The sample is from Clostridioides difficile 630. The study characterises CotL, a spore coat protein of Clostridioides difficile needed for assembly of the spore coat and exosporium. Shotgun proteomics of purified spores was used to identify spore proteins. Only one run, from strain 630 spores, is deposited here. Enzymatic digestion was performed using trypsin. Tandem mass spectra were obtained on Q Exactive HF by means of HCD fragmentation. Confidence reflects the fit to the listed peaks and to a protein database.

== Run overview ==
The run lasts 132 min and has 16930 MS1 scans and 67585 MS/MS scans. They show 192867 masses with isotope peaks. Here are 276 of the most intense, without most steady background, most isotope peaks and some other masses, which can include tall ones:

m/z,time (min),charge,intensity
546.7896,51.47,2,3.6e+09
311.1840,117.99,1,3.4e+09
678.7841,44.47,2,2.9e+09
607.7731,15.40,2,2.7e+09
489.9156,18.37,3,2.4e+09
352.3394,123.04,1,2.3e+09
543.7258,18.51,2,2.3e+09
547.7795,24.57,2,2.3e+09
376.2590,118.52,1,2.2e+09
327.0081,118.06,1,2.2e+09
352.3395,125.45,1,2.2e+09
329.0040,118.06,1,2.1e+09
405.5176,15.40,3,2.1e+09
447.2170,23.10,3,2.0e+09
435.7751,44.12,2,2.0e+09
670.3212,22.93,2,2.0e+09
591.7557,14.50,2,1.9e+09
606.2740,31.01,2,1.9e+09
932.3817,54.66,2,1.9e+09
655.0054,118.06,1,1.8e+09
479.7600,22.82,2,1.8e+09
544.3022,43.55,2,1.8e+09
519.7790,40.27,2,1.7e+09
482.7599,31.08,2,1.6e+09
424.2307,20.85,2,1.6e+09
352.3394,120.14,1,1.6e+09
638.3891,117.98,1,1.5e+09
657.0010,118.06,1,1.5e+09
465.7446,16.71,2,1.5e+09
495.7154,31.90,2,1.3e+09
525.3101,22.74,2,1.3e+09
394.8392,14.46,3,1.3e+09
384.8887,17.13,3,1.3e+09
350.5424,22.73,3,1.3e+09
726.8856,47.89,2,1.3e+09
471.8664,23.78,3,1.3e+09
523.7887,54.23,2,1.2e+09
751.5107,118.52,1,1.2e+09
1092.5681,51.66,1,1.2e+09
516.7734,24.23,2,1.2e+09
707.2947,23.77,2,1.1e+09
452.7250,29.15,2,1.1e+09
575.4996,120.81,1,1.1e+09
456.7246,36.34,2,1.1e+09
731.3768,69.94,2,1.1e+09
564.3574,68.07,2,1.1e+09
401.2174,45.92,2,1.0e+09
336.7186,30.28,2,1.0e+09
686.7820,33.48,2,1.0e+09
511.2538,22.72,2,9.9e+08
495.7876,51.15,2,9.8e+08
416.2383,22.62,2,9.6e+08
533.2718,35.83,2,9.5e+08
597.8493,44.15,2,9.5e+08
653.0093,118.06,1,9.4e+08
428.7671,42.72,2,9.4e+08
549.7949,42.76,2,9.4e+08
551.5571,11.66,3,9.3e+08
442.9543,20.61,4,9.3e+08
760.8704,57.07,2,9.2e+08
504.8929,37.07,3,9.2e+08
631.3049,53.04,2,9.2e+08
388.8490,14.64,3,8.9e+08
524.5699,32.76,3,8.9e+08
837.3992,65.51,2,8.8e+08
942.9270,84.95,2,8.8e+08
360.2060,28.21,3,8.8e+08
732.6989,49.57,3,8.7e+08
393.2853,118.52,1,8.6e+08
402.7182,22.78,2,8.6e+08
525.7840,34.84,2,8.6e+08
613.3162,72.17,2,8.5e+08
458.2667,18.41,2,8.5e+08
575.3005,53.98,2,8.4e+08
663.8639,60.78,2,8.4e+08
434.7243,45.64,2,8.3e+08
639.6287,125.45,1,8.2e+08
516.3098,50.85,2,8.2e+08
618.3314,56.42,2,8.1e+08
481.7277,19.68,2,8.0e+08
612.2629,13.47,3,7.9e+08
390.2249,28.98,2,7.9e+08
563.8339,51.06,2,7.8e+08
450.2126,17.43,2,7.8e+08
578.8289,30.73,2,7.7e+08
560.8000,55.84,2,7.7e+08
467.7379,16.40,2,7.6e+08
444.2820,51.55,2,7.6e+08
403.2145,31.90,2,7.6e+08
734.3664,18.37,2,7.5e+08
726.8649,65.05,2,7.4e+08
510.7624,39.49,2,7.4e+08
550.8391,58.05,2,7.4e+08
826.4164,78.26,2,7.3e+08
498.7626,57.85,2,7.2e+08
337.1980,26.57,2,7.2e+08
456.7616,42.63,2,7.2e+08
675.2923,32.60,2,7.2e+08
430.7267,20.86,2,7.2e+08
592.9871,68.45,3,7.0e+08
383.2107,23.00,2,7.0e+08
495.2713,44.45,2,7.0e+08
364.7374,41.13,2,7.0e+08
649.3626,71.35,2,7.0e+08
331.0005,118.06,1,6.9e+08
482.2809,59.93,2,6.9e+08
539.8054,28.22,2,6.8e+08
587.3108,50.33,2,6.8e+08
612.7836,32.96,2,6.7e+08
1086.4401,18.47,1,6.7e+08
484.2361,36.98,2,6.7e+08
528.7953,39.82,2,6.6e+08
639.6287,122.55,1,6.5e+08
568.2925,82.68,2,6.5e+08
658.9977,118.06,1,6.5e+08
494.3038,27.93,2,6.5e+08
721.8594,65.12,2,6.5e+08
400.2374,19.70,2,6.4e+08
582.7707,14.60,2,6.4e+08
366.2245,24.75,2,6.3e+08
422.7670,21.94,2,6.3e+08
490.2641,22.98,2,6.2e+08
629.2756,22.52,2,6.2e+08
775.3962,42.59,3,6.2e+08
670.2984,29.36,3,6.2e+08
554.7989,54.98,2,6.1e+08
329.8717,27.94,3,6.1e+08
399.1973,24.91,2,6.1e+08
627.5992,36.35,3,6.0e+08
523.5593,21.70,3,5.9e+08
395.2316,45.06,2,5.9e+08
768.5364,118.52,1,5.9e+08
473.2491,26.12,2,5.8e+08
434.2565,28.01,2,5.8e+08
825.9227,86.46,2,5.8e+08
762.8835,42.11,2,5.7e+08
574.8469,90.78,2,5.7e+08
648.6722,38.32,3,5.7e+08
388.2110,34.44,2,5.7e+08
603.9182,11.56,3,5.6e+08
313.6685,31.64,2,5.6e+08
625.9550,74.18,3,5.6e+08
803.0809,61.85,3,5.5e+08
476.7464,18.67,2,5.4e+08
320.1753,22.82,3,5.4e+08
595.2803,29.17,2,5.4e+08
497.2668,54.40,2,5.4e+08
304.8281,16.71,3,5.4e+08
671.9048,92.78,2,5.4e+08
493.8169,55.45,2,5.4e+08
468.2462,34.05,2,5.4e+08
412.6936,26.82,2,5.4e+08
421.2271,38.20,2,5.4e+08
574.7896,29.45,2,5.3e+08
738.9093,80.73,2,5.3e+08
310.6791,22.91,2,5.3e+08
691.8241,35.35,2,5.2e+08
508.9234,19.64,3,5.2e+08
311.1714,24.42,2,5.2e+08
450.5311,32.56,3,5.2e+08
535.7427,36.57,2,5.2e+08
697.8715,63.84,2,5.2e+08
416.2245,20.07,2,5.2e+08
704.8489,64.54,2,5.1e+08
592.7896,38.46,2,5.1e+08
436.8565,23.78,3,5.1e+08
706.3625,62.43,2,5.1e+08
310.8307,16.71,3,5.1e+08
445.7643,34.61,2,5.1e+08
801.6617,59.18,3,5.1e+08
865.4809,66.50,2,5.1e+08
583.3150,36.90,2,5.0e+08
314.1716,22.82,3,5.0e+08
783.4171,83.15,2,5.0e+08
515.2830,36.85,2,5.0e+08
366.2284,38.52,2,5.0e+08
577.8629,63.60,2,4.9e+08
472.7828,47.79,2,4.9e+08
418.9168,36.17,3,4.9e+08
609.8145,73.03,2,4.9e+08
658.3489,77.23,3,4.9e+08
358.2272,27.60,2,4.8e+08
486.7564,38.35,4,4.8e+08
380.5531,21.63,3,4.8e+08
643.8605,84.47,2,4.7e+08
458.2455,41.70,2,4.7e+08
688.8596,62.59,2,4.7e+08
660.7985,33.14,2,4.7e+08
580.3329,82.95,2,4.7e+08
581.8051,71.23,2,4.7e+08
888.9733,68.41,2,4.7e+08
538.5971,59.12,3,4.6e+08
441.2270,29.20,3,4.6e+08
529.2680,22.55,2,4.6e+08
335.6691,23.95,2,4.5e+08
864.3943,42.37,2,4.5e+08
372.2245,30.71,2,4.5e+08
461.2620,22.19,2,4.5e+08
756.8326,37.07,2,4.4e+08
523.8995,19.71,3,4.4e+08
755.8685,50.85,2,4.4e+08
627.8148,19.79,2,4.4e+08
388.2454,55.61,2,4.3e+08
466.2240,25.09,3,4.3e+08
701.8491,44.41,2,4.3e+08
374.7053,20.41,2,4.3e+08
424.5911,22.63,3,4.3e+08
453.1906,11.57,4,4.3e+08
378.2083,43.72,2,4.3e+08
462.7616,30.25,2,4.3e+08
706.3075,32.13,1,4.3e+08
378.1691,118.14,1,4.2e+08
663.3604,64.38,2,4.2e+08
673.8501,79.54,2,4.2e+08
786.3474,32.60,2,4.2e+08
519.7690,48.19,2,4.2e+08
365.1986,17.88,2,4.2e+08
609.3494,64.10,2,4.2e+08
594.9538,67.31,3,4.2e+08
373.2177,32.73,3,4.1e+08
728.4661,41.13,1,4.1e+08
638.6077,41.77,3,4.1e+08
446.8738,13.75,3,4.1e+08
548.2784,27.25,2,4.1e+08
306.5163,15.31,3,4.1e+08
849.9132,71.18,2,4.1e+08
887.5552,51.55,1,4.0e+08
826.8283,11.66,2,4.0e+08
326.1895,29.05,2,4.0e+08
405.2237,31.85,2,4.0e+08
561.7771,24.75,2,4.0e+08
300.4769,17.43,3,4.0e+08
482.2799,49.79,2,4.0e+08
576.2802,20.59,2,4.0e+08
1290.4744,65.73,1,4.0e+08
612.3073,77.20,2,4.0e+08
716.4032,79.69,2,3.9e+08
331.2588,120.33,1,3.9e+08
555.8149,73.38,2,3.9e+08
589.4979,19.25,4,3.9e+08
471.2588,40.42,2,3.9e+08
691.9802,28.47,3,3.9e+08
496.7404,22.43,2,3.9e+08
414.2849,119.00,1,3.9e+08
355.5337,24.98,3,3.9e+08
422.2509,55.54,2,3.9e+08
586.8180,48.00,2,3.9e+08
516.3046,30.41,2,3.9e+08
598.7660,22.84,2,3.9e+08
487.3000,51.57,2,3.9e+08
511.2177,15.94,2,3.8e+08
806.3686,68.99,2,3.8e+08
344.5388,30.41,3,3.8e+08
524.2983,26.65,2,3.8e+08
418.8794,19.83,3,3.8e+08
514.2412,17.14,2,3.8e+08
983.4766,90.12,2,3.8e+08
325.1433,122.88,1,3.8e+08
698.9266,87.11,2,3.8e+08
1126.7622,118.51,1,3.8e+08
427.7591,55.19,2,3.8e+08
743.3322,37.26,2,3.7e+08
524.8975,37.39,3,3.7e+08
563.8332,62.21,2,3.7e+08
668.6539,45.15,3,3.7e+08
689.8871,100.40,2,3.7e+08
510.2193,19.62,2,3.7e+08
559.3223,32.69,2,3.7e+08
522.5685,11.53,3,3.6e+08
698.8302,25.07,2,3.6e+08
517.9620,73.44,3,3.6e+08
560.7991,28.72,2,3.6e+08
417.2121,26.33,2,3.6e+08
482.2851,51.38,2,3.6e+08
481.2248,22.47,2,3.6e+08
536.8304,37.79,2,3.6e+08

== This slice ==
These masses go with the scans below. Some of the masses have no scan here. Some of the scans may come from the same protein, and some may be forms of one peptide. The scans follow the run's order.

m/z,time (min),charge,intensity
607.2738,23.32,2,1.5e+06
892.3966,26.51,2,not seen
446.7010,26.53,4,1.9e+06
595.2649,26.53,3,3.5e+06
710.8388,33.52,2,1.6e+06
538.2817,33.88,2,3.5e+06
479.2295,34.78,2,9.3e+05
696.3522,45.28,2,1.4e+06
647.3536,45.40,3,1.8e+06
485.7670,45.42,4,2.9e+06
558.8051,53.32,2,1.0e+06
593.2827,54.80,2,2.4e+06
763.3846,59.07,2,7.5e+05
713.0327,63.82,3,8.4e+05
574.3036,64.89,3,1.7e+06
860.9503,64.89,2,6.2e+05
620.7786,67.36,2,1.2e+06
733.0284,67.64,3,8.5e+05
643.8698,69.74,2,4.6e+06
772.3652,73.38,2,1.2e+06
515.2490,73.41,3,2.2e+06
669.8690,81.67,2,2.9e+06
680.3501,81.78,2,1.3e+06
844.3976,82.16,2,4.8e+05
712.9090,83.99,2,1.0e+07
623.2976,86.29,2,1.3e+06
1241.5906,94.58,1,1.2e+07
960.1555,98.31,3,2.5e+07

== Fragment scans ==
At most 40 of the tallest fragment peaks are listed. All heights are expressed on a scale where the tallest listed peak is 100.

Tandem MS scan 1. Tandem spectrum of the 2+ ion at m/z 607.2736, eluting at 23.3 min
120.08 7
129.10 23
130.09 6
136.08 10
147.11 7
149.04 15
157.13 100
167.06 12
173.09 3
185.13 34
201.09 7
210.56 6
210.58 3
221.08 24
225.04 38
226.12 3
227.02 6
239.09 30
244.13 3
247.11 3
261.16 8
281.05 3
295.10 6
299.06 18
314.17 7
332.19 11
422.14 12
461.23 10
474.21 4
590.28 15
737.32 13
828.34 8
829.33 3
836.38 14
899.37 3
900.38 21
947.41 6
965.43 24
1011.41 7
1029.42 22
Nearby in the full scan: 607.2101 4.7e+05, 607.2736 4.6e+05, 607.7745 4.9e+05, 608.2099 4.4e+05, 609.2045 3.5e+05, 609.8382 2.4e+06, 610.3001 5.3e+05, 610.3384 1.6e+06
First choice: AIEYM[Oxidation]EEANK
How sure: secure, 99%
Protein: DUF8180 domain-containing protein (CD630_07360, Q189S8)
Peak identities: 147.11 y1 | 261.16 y2 | 332.19 y3 | 461.23 y4 | 590.28 y5 | 737.32 y6 | 900.38 y7 | 1029.42 y8 | 185.13 b2 | 314.17 b3 | 129.10 y1-H2O | 130.09 y1-NH3 | 244.13 y2-NH3 | 836.38 y7-CH4SO | 965.43 y8-CH4SO | 1011.41 y8-H2O | 157.13 a2 | 173.09 int. EA-CO | 201.09 int. EA | 136.08 immonium Y

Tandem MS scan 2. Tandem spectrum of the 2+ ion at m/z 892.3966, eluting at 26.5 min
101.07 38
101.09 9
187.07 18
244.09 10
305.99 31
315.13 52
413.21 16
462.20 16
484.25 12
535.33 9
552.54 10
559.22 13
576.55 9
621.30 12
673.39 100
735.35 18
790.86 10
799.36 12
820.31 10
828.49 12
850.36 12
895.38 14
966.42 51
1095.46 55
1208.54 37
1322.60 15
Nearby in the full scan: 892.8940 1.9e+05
First choice: ADQFNLEAC[Carbamidomethyl]NHAHEK
How sure: secure, 99%
Protein: cysteine synthase (cysM, Q186M0)
Peak identities: 413.21 y3 | 484.25 y4 | 621.30 y5 | 735.35 y6 | 895.38 y7 | 966.42 y8 | 1095.46 y9 | 1208.54 y10 | 1322.60 y11 | 799.36 y13²⁺ | 187.07 b2 | 315.13 b3 | 462.20 b4 | 790.86 y13-NH3²⁺ | 559.22 b5-NH3 | 244.09 int. DQ | 101.07 immonium Q

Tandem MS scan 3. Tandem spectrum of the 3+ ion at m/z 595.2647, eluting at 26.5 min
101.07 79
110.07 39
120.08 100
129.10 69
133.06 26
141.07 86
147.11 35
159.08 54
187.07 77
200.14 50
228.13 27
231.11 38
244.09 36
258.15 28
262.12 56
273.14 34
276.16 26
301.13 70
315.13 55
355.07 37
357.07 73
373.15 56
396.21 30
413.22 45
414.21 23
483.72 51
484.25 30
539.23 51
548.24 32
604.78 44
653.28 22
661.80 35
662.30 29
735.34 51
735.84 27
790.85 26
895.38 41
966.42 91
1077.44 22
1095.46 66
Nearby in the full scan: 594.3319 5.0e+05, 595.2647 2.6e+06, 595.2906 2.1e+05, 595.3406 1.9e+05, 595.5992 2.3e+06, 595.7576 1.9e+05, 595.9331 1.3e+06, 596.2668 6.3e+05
The same neutral mass as scan 2, in a different charge state and at about the same time. Recurring here: scan 2's b2, b3, y3, y4, y6, y7, y8 and y9.
First choice: ADQFNLEAC[Carbamidomethyl]NHAHEK
How sure: secure, 99%
Protein: cysteine synthase (cysM, Q186M0)
Peak identities: 147.11 y1 | 276.16 y2 | 413.22 y3 | 484.25 y4 | 735.34 y6 | 895.38 y7 | 966.42 y8 | 483.72 y8²⁺ | 1095.46 y9 | 548.24 y9²⁺ | 604.78 y10²⁺ | 661.80 y11²⁺ | 187.07 b2 | 315.13 b3 | 129.10 y1-H2O | 258.15 y2-H2O | 539.23 y9-H2O²⁺ | 653.28 y11-NH3²⁺ | 790.85 y13-NH3²⁺ | 159.08 a2 | 200.14 int. NL-CO | 228.13 int. NL | 244.09 int. DQ | 262.12 int. FN | 101.07 immonium Q | 110.07 immonium H | 120.08 immonium F

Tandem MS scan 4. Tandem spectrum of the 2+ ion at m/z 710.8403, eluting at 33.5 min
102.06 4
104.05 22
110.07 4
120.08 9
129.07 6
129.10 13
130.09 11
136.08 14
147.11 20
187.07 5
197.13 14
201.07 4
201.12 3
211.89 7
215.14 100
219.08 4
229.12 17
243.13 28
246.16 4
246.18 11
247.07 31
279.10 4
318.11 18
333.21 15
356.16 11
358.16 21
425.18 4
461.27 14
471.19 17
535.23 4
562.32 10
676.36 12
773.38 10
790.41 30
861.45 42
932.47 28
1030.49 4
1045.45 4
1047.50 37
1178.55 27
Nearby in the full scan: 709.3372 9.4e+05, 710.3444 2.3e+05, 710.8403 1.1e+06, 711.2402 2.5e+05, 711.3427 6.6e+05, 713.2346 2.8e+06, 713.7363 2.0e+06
First choice: EIMDAANNTGASVK
How sure: secure, 99%
Protein: Small ribosomal subunit protein uS7 (rpsG, Q18CF5)
Peak identities: 147.11 y1 | 246.18 y2 | 333.21 y3 | 461.27 y5 | 562.32 y6 | 676.36 y7 | 790.41 y8 | 861.45 y9 | 932.47 y10 | 1047.50 y11 | 1178.55 y12 | 243.13 b2 | 129.10 y1-H2O | 130.09 y1-NH3 | 773.38 y8-NH3 | 1030.49 y11-NH3 | 356.16 b3-H2O | 471.19 b4-H2O | 102.06 a1 | 215.14 a2 | 129.07 int. GA | 187.07 int. DA | 219.08 int. MD-CO | 247.07 int. MD | 318.11 int. MDA | 104.05 immonium M

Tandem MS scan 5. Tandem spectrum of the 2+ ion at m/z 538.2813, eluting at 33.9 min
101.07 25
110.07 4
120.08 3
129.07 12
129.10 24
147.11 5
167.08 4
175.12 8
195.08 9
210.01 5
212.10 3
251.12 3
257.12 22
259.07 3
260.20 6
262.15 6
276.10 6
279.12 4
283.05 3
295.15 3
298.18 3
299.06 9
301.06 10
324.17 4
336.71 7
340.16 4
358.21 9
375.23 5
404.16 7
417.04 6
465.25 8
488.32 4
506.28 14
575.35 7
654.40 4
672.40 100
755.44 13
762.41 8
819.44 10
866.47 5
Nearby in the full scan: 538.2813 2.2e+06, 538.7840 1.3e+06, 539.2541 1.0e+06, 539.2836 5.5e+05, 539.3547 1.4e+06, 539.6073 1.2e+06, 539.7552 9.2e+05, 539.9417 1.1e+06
First choice: GAQM[Oxidation]PSLISR
How sure: secure, 99%
Protein: CstA-like carbon starvation protein (CD630_23730, Q185P3)
Peak identities: 175.12 y1 | 262.15 y2 | 375.23 y3 | 488.32 y4 | 575.35 y5 | 672.40 y6 | 336.71 y6²⁺ | 819.44 y7 | 129.07 b2 | 257.12 b3 | 404.16 b4 | 358.21 y3-NH3 | 654.40 y6-H2O | 755.44 y7-CH4SO | 465.25 y8-H2O²⁺ | 340.16 b4-CH4SO | 101.07 a2 | 506.28 prec-CH4SO²⁺ | 276.10 int. QM[Oxidation] | 298.18 int. PSL

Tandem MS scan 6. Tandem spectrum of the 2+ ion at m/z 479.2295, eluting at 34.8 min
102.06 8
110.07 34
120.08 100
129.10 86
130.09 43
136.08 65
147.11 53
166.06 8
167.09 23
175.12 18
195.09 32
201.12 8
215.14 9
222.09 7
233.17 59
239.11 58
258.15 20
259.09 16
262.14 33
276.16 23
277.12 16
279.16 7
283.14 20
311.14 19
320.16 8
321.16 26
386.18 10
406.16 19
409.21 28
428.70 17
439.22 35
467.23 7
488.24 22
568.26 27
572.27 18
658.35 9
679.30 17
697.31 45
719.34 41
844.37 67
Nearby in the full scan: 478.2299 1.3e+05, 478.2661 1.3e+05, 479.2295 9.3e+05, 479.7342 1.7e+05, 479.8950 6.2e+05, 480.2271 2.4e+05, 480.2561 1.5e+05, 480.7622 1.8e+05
First choice: THFYFDK
How sure: probable, 90%
Protein: Transcriptional regulator, MarR family (CD630_22120, Q186A0)
Peak identities: 147.11 y1 | 262.14 y2 | 409.21 y3 | 572.27 y4 | 719.34 y5 | 428.70 y6²⁺ | 239.11 b2 | 386.18 b3 | 129.10 y1-H2O | 130.09 y1-NH3 | 283.14 int. FY-CO | 311.14 int. FY | 110.07 immonium H | 120.08 immonium F | 136.08 immonium Y

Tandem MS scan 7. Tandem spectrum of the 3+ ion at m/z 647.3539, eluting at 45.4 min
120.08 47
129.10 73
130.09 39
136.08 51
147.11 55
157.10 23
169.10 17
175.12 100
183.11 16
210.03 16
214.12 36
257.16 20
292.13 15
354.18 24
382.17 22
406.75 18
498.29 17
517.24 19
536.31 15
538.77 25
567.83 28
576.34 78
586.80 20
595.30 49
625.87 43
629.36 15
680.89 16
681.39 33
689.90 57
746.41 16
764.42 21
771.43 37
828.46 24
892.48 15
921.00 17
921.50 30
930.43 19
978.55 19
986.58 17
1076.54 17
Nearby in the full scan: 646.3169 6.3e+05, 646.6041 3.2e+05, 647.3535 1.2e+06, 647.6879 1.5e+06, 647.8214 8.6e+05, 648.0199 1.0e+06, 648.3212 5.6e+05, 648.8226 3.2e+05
First choice: VGGANYQVPIEVRPERR
How sure: secure, 99%
Protein: Small ribosomal subunit protein uS7 (rpsG, Q18CF5)
Peak identities: 175.12 y1 | 406.75 y6²⁺ | 576.34 y9²⁺ | 625.87 y10²⁺ | 689.90 y11²⁺ | 771.43 y12²⁺ | 828.46 y13²⁺ | 892.48 y15²⁺ | 921.00 y16²⁺ | 157.10 b2 | 214.12 b3 | 567.83 y9-NH3²⁺ | 680.89 y11-H2O²⁺ | 681.39 y11-NH3²⁺ | 382.17 b5-NH3 | 129.10 a2 | 292.13 int. YQ | 136.08 immonium Y | 921.50 y16²⁺ iso1

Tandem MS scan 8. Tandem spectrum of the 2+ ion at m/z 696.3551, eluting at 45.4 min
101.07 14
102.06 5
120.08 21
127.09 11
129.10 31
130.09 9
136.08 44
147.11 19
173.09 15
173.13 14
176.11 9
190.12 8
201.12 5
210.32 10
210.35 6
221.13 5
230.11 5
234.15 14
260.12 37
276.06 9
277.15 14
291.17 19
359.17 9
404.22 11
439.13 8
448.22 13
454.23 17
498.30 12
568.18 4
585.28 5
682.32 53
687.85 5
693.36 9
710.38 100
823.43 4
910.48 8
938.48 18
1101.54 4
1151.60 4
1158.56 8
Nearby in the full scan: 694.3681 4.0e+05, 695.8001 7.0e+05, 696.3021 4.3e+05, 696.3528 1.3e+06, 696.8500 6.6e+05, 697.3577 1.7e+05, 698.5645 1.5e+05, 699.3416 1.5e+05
First choice: REVLPDPMYGSK
How sure: secure, 99%
Protein: Small ribosomal subunit protein uS7 (rpsG, Q18CF5)
Peak identities: 147.11 y1 | 234.15 y2 | 291.17 y3 | 454.23 y4 | 585.28 y5 | 682.32 y6 | 498.30 b4 | 710.38 b6 | 404.22 b7²⁺ | 938.48 b8 | 1101.54 b9 | 1158.56 b10 | 129.10 y1-H2O | 130.09 y1-NH3 | 693.36 b6-NH3 | 910.48 a8 | 102.06 immonium E | 136.08 immonium Y

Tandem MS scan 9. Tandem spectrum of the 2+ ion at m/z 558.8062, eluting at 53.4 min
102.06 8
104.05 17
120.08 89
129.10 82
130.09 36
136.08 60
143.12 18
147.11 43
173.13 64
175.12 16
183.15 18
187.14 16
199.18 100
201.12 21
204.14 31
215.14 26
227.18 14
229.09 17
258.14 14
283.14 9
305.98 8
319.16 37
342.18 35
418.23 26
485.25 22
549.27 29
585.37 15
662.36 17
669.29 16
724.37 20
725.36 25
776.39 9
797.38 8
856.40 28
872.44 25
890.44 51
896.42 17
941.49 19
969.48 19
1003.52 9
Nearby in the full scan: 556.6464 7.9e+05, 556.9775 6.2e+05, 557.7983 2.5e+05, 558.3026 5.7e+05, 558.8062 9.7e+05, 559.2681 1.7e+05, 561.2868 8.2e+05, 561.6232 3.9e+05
First choice: LINNLMVDGK
How sure: secure, 99%
Protein: Small ribosomal subunit protein uS7 (rpsG, Q18CF5)
Peak identities: 147.11 y1 | 204.14 y2 | 319.16 y3 | 418.23 y4 | 549.27 y5 | 662.36 y6 | 776.39 y7 | 890.44 y8 | 1003.52 y9 | 227.18 b2 | 129.10 y1-H2O | 130.09 y1-NH3 | 199.18 a2 | 342.18 int. INN | 104.05 immonium M

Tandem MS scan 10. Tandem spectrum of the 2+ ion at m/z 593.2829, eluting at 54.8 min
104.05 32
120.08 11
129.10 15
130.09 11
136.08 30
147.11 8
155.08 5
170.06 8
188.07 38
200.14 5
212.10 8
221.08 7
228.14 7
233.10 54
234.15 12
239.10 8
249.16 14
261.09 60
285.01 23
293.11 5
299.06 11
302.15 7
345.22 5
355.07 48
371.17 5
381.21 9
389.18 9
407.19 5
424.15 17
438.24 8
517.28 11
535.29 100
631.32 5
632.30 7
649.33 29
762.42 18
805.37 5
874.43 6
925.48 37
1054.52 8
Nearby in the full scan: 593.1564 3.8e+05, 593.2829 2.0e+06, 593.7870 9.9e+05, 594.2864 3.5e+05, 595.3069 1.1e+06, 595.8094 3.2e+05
First choice: MEYLNPGFSK
How sure: secure, 99%
Protein: cysteine synthase (cysM, Q186M0)
Peak identities: 147.11 y1 | 234.15 y2 | 381.21 y3 | 438.24 y4 | 535.29 y5 | 649.33 y6 | 762.42 y7 | 925.48 y8 | 1054.52 y9 | 261.09 b2 | 424.15 b3 | 129.10 y1-H2O | 130.09 y1-NH3 | 517.28 y5-H2O | 631.32 y6-H2O | 632.30 y6-NH3 | 233.10 a2 | 155.08 int. PG | 200.14 int. LN-CO | 212.10 int. NP | 228.14 int. LN | 293.11 int. EY | 302.15 int. PGF | 389.18 int. PGFS | 104.05 immonium M | 120.08 immonium F | 136.08 immonium Y

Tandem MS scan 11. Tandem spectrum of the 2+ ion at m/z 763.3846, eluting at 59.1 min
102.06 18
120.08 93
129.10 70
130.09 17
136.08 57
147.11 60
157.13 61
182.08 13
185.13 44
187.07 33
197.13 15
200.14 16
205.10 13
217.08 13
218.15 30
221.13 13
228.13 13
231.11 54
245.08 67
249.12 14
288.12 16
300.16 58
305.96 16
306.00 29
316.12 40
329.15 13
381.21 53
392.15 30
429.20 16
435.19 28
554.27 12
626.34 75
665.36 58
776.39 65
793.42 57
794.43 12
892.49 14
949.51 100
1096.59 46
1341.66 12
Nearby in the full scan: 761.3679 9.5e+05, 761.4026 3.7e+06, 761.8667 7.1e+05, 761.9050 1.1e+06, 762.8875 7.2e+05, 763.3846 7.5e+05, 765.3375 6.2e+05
First choice: IADEFGVQGNIYAK picked at isotope +1
How sure: probable, 90%
Protein: cysteine synthase (cysM, Q186M0)
Peak identities: 147.11 y1 | 218.15 y2 | 381.21 y3 | 665.36 y6 | 793.42 y7 | 892.49 y8 | 949.51 y9 | 1096.59 y10 | 185.13 b2 | 300.16 b3 | 429.20 b4 | 129.10 y1-H2O | 130.09 y1-NH3 | 200.14 y2-H2O | 776.39 y7-NH3 | 157.13 a2 | 187.07 int. AD | 205.10 int. FG | 217.08 int. DE-CO | 228.13 int. VQ | 245.08 int. DE | 316.12 int. ADE | 392.15 int. DEF | 102.06 immonium E | 120.08 immonium F | 136.08 immonium Y

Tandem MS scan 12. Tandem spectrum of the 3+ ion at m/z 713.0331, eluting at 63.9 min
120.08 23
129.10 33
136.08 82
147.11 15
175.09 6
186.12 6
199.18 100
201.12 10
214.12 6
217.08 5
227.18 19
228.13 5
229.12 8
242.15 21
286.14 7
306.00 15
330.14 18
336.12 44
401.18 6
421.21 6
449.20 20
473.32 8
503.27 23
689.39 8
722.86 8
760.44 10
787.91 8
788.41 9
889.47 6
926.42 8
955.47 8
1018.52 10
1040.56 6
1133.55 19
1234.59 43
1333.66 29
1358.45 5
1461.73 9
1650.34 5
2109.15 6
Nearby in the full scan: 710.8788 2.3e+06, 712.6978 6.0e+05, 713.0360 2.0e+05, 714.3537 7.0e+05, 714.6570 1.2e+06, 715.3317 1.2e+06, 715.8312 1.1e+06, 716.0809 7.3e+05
First choice: LIDGYIQVTDEEATDVARK picked at isotope +1
How sure: secure, 99%
Protein: cysteine synthase (cysM, Q186M0)
Peak identities: 147.11 y1 | 473.32 y4 | 689.39 y6 | 760.44 y7 | 889.47 y8 | 1018.52 y9 | 1133.55 y10 | 1234.59 y11 | 1333.66 y12 | 1461.73 y13 | 787.91 y14²⁺ | 955.47 y17²⁺ | 227.18 b2 | 129.10 y1-H2O | 722.86 y13-NH3²⁺ | 199.18 a2 | 201.12 int. VT | 217.08 int. TD | 228.13 int. QV | 229.12 int. ID | 242.15 int. IQ | 286.14 int. IDG | 336.12 int. DGY | 449.20 int. IDGY | 136.08 immonium Y | 788.41 y14²⁺ iso1

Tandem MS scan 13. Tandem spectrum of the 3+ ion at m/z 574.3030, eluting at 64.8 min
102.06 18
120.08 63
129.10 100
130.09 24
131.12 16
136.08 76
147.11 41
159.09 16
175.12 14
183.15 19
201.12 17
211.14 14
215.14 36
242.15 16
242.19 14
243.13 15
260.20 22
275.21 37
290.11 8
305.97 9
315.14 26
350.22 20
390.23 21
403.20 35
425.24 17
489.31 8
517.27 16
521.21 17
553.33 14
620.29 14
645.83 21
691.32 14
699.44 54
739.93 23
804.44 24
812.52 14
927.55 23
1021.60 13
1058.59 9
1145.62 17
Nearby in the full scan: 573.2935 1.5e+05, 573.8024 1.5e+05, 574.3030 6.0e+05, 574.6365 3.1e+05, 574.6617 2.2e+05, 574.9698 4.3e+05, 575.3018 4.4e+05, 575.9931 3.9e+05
First choice: IQGGGYSMDLPLVDKK
How sure: secure, 99%
Protein: cysteine synthase (cysM, Q186M0)
Peak identities: 147.11 y1 | 275.21 y2 | 390.23 y3 | 489.31 y4 | 699.44 y6 | 350.22 y6²⁺ | 812.52 y7 | 927.55 y8 | 1058.59 y9 | 1145.62 y10 | 242.15 b2 | 129.10 y1-H2O | 130.09 y1-NH3 | 425.24 int. PLVD | 553.33 int. PLVDK | 136.08 immonium Y

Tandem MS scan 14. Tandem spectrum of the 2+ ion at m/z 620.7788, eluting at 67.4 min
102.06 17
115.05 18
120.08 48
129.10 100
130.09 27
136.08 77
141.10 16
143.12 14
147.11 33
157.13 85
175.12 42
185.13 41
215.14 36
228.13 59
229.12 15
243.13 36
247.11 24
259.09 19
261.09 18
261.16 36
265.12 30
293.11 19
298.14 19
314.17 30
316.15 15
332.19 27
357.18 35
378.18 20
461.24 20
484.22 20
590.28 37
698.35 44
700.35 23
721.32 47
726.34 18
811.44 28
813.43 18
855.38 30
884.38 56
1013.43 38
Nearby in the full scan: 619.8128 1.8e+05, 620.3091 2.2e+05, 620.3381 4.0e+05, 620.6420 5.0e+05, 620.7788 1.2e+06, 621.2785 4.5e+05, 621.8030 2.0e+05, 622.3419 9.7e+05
Against scan 1, this peptide measures about 27.01 Da heavier. Recurring here: that scan's y1, y2, y3, y4 and y5.
First choice: [Carbamyl]-AIEYMEEANK
How sure: probable, 85%
Protein: DUF8180 domain-containing protein (CD630_07360, Q189S8)
Peak identities: 147.11 y1 | 261.16 y2 | 332.19 y3 | 461.24 y4 | 590.28 y5 | 721.32 y6 | 884.38 y7 | 1013.43 y8 | 115.05 b1 | 228.13 b2 | 357.18 b3 | 129.10 y1-H2O | 130.09 y1-NH3 | 102.06 immonium E | 136.08 immonium Y

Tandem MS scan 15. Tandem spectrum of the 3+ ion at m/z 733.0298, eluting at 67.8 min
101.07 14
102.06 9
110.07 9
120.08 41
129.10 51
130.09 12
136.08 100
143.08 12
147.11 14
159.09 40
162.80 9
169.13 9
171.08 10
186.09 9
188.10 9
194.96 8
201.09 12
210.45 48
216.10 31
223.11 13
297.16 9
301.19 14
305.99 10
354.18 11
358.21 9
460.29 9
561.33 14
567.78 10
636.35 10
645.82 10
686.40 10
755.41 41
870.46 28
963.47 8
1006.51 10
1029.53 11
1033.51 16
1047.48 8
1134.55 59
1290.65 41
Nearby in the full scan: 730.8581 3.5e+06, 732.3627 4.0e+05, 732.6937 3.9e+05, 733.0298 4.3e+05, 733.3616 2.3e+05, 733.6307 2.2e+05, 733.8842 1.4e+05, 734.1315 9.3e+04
First choice: unknown

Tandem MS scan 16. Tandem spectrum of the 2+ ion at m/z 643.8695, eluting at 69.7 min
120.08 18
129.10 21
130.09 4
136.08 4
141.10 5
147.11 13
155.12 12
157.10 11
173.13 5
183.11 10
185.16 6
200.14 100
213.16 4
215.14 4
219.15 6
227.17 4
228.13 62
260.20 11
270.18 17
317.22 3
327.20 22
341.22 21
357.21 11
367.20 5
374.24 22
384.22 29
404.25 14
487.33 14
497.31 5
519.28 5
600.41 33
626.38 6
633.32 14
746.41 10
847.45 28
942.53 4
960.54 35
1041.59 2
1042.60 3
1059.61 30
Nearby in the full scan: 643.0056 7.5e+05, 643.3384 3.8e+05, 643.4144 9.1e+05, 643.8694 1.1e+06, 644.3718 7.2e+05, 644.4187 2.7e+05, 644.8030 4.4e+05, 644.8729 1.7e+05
First choice: NIVLTLNDSGLK
How sure: secure, 99%
Protein: cysteine synthase (cysM, Q186M0)
Peak identities: 147.11 y1 | 260.20 y2 | 317.22 y3 | 404.25 y4 | 519.28 y5 | 633.32 y6 | 746.41 y7 | 847.45 y8 | 960.54 y9 | 1059.61 y10 | 228.13 b2 | 327.20 b3 | 129.10 y1-H2O | 130.09 y1-NH3 | 942.53 y9-H2O | 1041.59 y10-H2O | 200.14 a2 | 185.16 int. IV-CO | 213.16 int. IV | 215.14 int. LT | 1042.60 y10-H2O iso1

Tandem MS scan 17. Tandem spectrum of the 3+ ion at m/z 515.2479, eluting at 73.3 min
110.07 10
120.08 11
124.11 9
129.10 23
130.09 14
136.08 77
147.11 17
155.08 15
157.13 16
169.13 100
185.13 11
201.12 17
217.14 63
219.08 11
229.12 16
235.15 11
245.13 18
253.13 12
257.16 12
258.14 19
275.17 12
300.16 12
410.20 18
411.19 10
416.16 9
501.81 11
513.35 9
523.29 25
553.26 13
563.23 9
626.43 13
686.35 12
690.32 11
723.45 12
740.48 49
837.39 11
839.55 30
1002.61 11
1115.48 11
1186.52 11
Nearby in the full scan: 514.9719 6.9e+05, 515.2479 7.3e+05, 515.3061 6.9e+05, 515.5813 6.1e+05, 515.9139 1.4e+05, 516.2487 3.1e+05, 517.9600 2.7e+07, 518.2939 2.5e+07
First choice: LMLADYFHYDQK
How sure: secure, 99%
Protein: CstA-like carbon starvation protein (CD630_23730, Q185P3)
Peak identities: 147.11 y1 | 275.17 y2 | 553.26 y4 | 690.32 y5 | 837.39 y6 | 1115.48 y8 | 1186.52 y9 | 245.13 b2 | 129.10 y1-H2O | 130.09 y1-NH3 | 257.16 y2-H2O | 258.14 y2-NH3 | 217.14 a2 | 300.16 int. LAD | 416.16 int. HYD | 563.23 int. DYFH | 110.07 immonium H | 120.08 immonium F | 136.08 immonium Y
Probably co-isolated: QALDLYVNLRPIK (3+, m/z 514.97): 513.35 y4 | 626.43 y5 | 740.48 y6 | 839.55 y7 | 1002.61 y8

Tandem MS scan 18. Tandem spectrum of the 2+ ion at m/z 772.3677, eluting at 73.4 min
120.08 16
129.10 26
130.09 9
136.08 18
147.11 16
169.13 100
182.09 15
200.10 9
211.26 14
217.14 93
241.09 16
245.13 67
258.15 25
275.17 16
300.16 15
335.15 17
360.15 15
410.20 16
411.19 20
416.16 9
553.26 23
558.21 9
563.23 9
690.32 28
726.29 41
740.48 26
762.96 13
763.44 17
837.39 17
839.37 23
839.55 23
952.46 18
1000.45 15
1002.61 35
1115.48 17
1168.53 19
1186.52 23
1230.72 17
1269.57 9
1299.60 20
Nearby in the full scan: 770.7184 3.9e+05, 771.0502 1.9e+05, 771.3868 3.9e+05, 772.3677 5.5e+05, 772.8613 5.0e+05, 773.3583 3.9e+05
The same neutral mass as scan 17, in a different charge state and at about the same time. The peaks in common include that scan's b2, y1, y2, y4, y5, y6, y8 and y9.
First choice: LMLADYFHYDQK
How sure: secure, 99%
Protein: CstA-like carbon starvation protein (CD630_23730, Q185P3)
Peak identities: 147.11 y1 | 275.17 y2 | 553.26 y4 | 690.32 y5 | 837.39 y6 | 1000.45 y7 | 1115.48 y8 | 1186.52 y9 | 1299.60 y10 | 245.13 b2 | 1269.57 b10 | 129.10 y1-H2O | 130.09 y1-NH3 | 258.15 y2-NH3 | 1168.53 y9-H2O | 217.14 a2 | 300.16 int. LAD | 416.16 int. HYD | 563.23 int. DYFH | 120.08 immonium F | 136.08 immonium Y

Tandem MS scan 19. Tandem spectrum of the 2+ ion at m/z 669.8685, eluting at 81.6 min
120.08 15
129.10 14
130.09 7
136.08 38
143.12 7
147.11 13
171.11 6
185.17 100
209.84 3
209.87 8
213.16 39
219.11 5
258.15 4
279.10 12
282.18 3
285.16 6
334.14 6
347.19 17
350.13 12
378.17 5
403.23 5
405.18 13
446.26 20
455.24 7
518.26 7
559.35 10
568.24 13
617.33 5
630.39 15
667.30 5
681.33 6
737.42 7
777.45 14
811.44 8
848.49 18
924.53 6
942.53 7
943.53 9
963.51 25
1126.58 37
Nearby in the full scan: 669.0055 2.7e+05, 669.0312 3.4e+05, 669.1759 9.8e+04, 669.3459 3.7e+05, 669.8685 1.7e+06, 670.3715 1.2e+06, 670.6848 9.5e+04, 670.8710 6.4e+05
First choice: IVYDAFAIVAEK
How sure: secure, 99%
Protein: Small ribosomal subunit protein uS7 (rpsG, Q18CF5)
Peak identities: 147.11 y1 | 347.19 y3 | 446.26 y4 | 559.35 y5 | 630.39 y6 | 777.45 y7 | 848.49 y8 | 963.51 y9 | 1126.58 y10 | 213.16 b2 | 129.10 y1-H2O | 130.09 y1-NH3 | 258.15 y2-H2O | 185.17 a2 | 143.12 int. VA-CO | 171.11 int. VA | 219.11 int. AF | 279.10 int. YD | 334.14 int. DAF | 350.13 int. YDA | 378.17 int. VYD | 403.23 int. AFAI | 405.18 int. DAFA | 120.08 immonium F | 136.08 immonium Y

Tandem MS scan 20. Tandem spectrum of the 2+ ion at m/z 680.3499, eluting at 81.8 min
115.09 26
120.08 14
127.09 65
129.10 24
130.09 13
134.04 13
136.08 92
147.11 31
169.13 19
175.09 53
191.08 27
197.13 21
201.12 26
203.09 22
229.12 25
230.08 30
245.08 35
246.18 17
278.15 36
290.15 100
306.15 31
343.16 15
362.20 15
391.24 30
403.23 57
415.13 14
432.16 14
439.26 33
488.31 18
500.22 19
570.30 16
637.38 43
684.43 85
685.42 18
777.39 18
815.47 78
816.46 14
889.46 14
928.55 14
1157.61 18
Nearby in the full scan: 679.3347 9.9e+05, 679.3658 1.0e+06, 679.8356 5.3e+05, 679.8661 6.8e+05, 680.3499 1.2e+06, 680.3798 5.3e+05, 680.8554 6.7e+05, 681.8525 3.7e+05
First choice: AMDNIMPVLEVK
How sure: probable, 90%
Protein: Small ribosomal subunit protein uS7 (rpsG, Q18CF5)
Peak identities: 147.11 y1 | 246.18 y2 | 488.31 y4 | 684.43 y6 | 815.47 y7 | 928.55 y8 | 203.09 b2 | 432.16 b4 | 129.10 y1-H2O | 130.09 y1-NH3 | 415.13 b4-NH3 | 175.09 a2 | 343.16 int. DNI | 439.26 int. PVLE

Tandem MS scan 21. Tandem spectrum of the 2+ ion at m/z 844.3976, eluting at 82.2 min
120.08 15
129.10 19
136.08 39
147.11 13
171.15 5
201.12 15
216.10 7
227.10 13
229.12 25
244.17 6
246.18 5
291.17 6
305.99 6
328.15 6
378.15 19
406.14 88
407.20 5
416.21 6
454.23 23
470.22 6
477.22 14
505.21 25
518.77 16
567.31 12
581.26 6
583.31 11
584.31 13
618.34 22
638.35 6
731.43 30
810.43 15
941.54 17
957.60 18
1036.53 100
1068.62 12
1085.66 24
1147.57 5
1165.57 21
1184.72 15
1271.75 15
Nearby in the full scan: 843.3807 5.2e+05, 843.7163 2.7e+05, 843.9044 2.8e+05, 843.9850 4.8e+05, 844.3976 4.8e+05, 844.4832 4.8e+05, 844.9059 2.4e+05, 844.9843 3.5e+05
First choice: C[Carbamidomethyl]YVVEPETAAIYSGK picked at isotope +1
How sure: probable, 90%
Protein: cysteine synthase (cysM, Q186M0)
Peak identities: 147.11 y1 | 291.17 y3 | 454.23 y4 | 567.31 y5 | 638.35 y6 | 810.43 y8 | 1036.53 y10 | 518.77 y10²⁺ | 1165.57 y11 | 129.10 y1-H2O | 1147.57 y11-H2O | 328.15 int. PET | 470.22 int. PETAA | 583.31 int. PETAAI | 136.08 immonium Y | 584.31 int. PETAAI iso1

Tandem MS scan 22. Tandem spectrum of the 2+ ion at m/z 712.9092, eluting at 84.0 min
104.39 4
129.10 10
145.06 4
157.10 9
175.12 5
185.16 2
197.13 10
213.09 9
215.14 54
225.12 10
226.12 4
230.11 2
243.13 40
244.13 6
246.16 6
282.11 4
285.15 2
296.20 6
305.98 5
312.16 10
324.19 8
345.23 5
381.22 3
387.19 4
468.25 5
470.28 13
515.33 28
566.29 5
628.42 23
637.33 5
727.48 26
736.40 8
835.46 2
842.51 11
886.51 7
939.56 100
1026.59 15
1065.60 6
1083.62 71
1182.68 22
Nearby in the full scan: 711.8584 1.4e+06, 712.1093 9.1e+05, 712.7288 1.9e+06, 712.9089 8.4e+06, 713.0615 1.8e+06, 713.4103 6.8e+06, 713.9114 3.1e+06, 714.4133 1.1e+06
First choice: ELVGSPDVIGLVAR
How sure: secure, 99%
Protein: CstA-like carbon starvation protein (CD630_23730, Q185P3)
Peak identities: 175.12 y1 | 246.16 y2 | 345.23 y3 | 515.33 y5 | 628.42 y6 | 727.48 y7 | 842.51 y8 | 939.56 y9 | 470.28 y9²⁺ | 1026.59 y10 | 1083.62 y11 | 1182.68 y12 | 243.13 b2 | 1065.60 y11-H2O | 225.12 b2-H2O | 324.19 b3-H2O | 381.22 b4-H2O | 468.25 b5-H2O | 215.14 a2 | 129.10 int. VG-CO | 145.06 int. GS | 157.10 int. VG | 213.09 int. PD | 226.12 int. VGS-H2O | 244.13 int. VGS | 312.16 int. PDV

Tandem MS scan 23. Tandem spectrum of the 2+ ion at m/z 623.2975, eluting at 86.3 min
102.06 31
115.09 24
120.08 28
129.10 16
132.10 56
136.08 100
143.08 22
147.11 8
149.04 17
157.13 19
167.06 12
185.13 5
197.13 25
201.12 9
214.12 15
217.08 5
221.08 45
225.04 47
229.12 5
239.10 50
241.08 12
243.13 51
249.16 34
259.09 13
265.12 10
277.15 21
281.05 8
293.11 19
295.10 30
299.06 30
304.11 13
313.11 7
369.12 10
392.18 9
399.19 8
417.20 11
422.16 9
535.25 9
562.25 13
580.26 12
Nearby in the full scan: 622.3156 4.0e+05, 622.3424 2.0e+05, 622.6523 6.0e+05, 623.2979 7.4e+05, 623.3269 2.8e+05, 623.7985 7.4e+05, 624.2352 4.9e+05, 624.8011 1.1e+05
First choice: YLSTDLYEEL
How sure: favoured, 65%
Protein: cysteine synthase (cysM, Q186M0), if the peptide is right
Peak identities: 132.10 y1 | 277.15 b2 | 580.26 b5 | 243.13 y2-H2O | 535.25 y4-H2O | 562.25 b5-H2O | 249.16 a2 | 304.11 int. STD | 392.18 int. DLY | 417.20 int. LSTD | 422.16 int. YEE | 102.06 immonium E | 136.08 immonium Y

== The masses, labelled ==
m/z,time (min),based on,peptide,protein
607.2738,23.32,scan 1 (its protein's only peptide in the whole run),AIEYM[Oxidation]EEANK,DUF8180 domain-containing protein (Q189S8) (rests on one peptide)
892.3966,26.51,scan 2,ADQFNLEAC[Carbamidomethyl]NHAHEK,cysM
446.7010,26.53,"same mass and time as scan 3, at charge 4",ADQFNLEAC[Carbamidomethyl]NHAHEK,cysM
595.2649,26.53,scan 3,ADQFNLEAC[Carbamidomethyl]NHAHEK,cysM
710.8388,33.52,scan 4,EIMDAANNTGASVK,rpsG
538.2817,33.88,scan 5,GAQM[Oxidation]PSLISR,CstA-like carbon starvation protein (Q185P3)
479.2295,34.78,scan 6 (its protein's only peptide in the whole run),THFYFDK,"Transcriptional regulator, MarR family (Q186A0) (rests on one peptide)"
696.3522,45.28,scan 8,REVLPDPMYGSK,rpsG
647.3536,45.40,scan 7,VGGANYQVPIEVRPERR,rpsG
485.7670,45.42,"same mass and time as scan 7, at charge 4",VGGANYQVPIEVRPERR,rpsG
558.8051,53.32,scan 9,LINNLMVDGK,rpsG
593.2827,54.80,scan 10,MEYLNPGFSK,cysM
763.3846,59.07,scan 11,IADEFGVQGNIYAK picked at isotope +1,cysM
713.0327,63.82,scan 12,LIDGYIQVTDEEATDVARK picked at isotope +1,cysM
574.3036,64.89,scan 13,IQGGGYSMDLPLVDKK,cysM
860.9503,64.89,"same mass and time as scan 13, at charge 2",IQGGGYSMDLPLVDKK,cysM
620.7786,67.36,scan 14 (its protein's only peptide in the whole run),[Carbamyl]-AIEYMEEANK,DUF8180 domain-containing protein (Q189S8) (rests on one peptide)
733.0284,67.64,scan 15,unlabelled,-
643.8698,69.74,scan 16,NIVLTLNDSGLK,cysM
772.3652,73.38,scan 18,LMLADYFHYDQK,CstA-like carbon starvation protein (Q185P3)
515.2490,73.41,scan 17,LMLADYFHYDQK,CstA-like carbon starvation protein (Q185P3)
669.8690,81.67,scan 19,IVYDAFAIVAEK,rpsG
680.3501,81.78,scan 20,AMDNIMPVLEVK,rpsG
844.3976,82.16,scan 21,C[Carbamidomethyl]YVVEPETAAIYSGK picked at isotope +1,cysM
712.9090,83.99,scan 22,ELVGSPDVIGLVAR,CstA-like carbon starvation protein (Q185P3)
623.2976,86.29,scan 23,YLSTDLYEEL (uncertain),"cysM, if the peptide is right"
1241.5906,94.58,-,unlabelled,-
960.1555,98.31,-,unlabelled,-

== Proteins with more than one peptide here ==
- Scans 2, 3, 10, 11, 12, 13, 16 and 21: 7 peptides of cysteine synthase (cysM, Q186M0). These scans cover residues 22-45, 153-167, 210-224, 233-267 and 299-310 of its 320 residues. Scan 23 may belong here too.
- Scans 4, 7, 8, 9, 19 and 20: 6 peptides of Small ribosomal subunit protein uS7 (rpsG, Q18CF5). These scans cover residues 10-21, 26-35, 42-53, 65-76, 80-96 and 123-136 of its 156 residues.
- Scans 5, 17, 18 and 22: 3 peptides of CstA-like carbon starvation protein (CD630_23730, Q185P3). These scans cover residues 107-116, 302-315 and 347-358 of its 485 residues.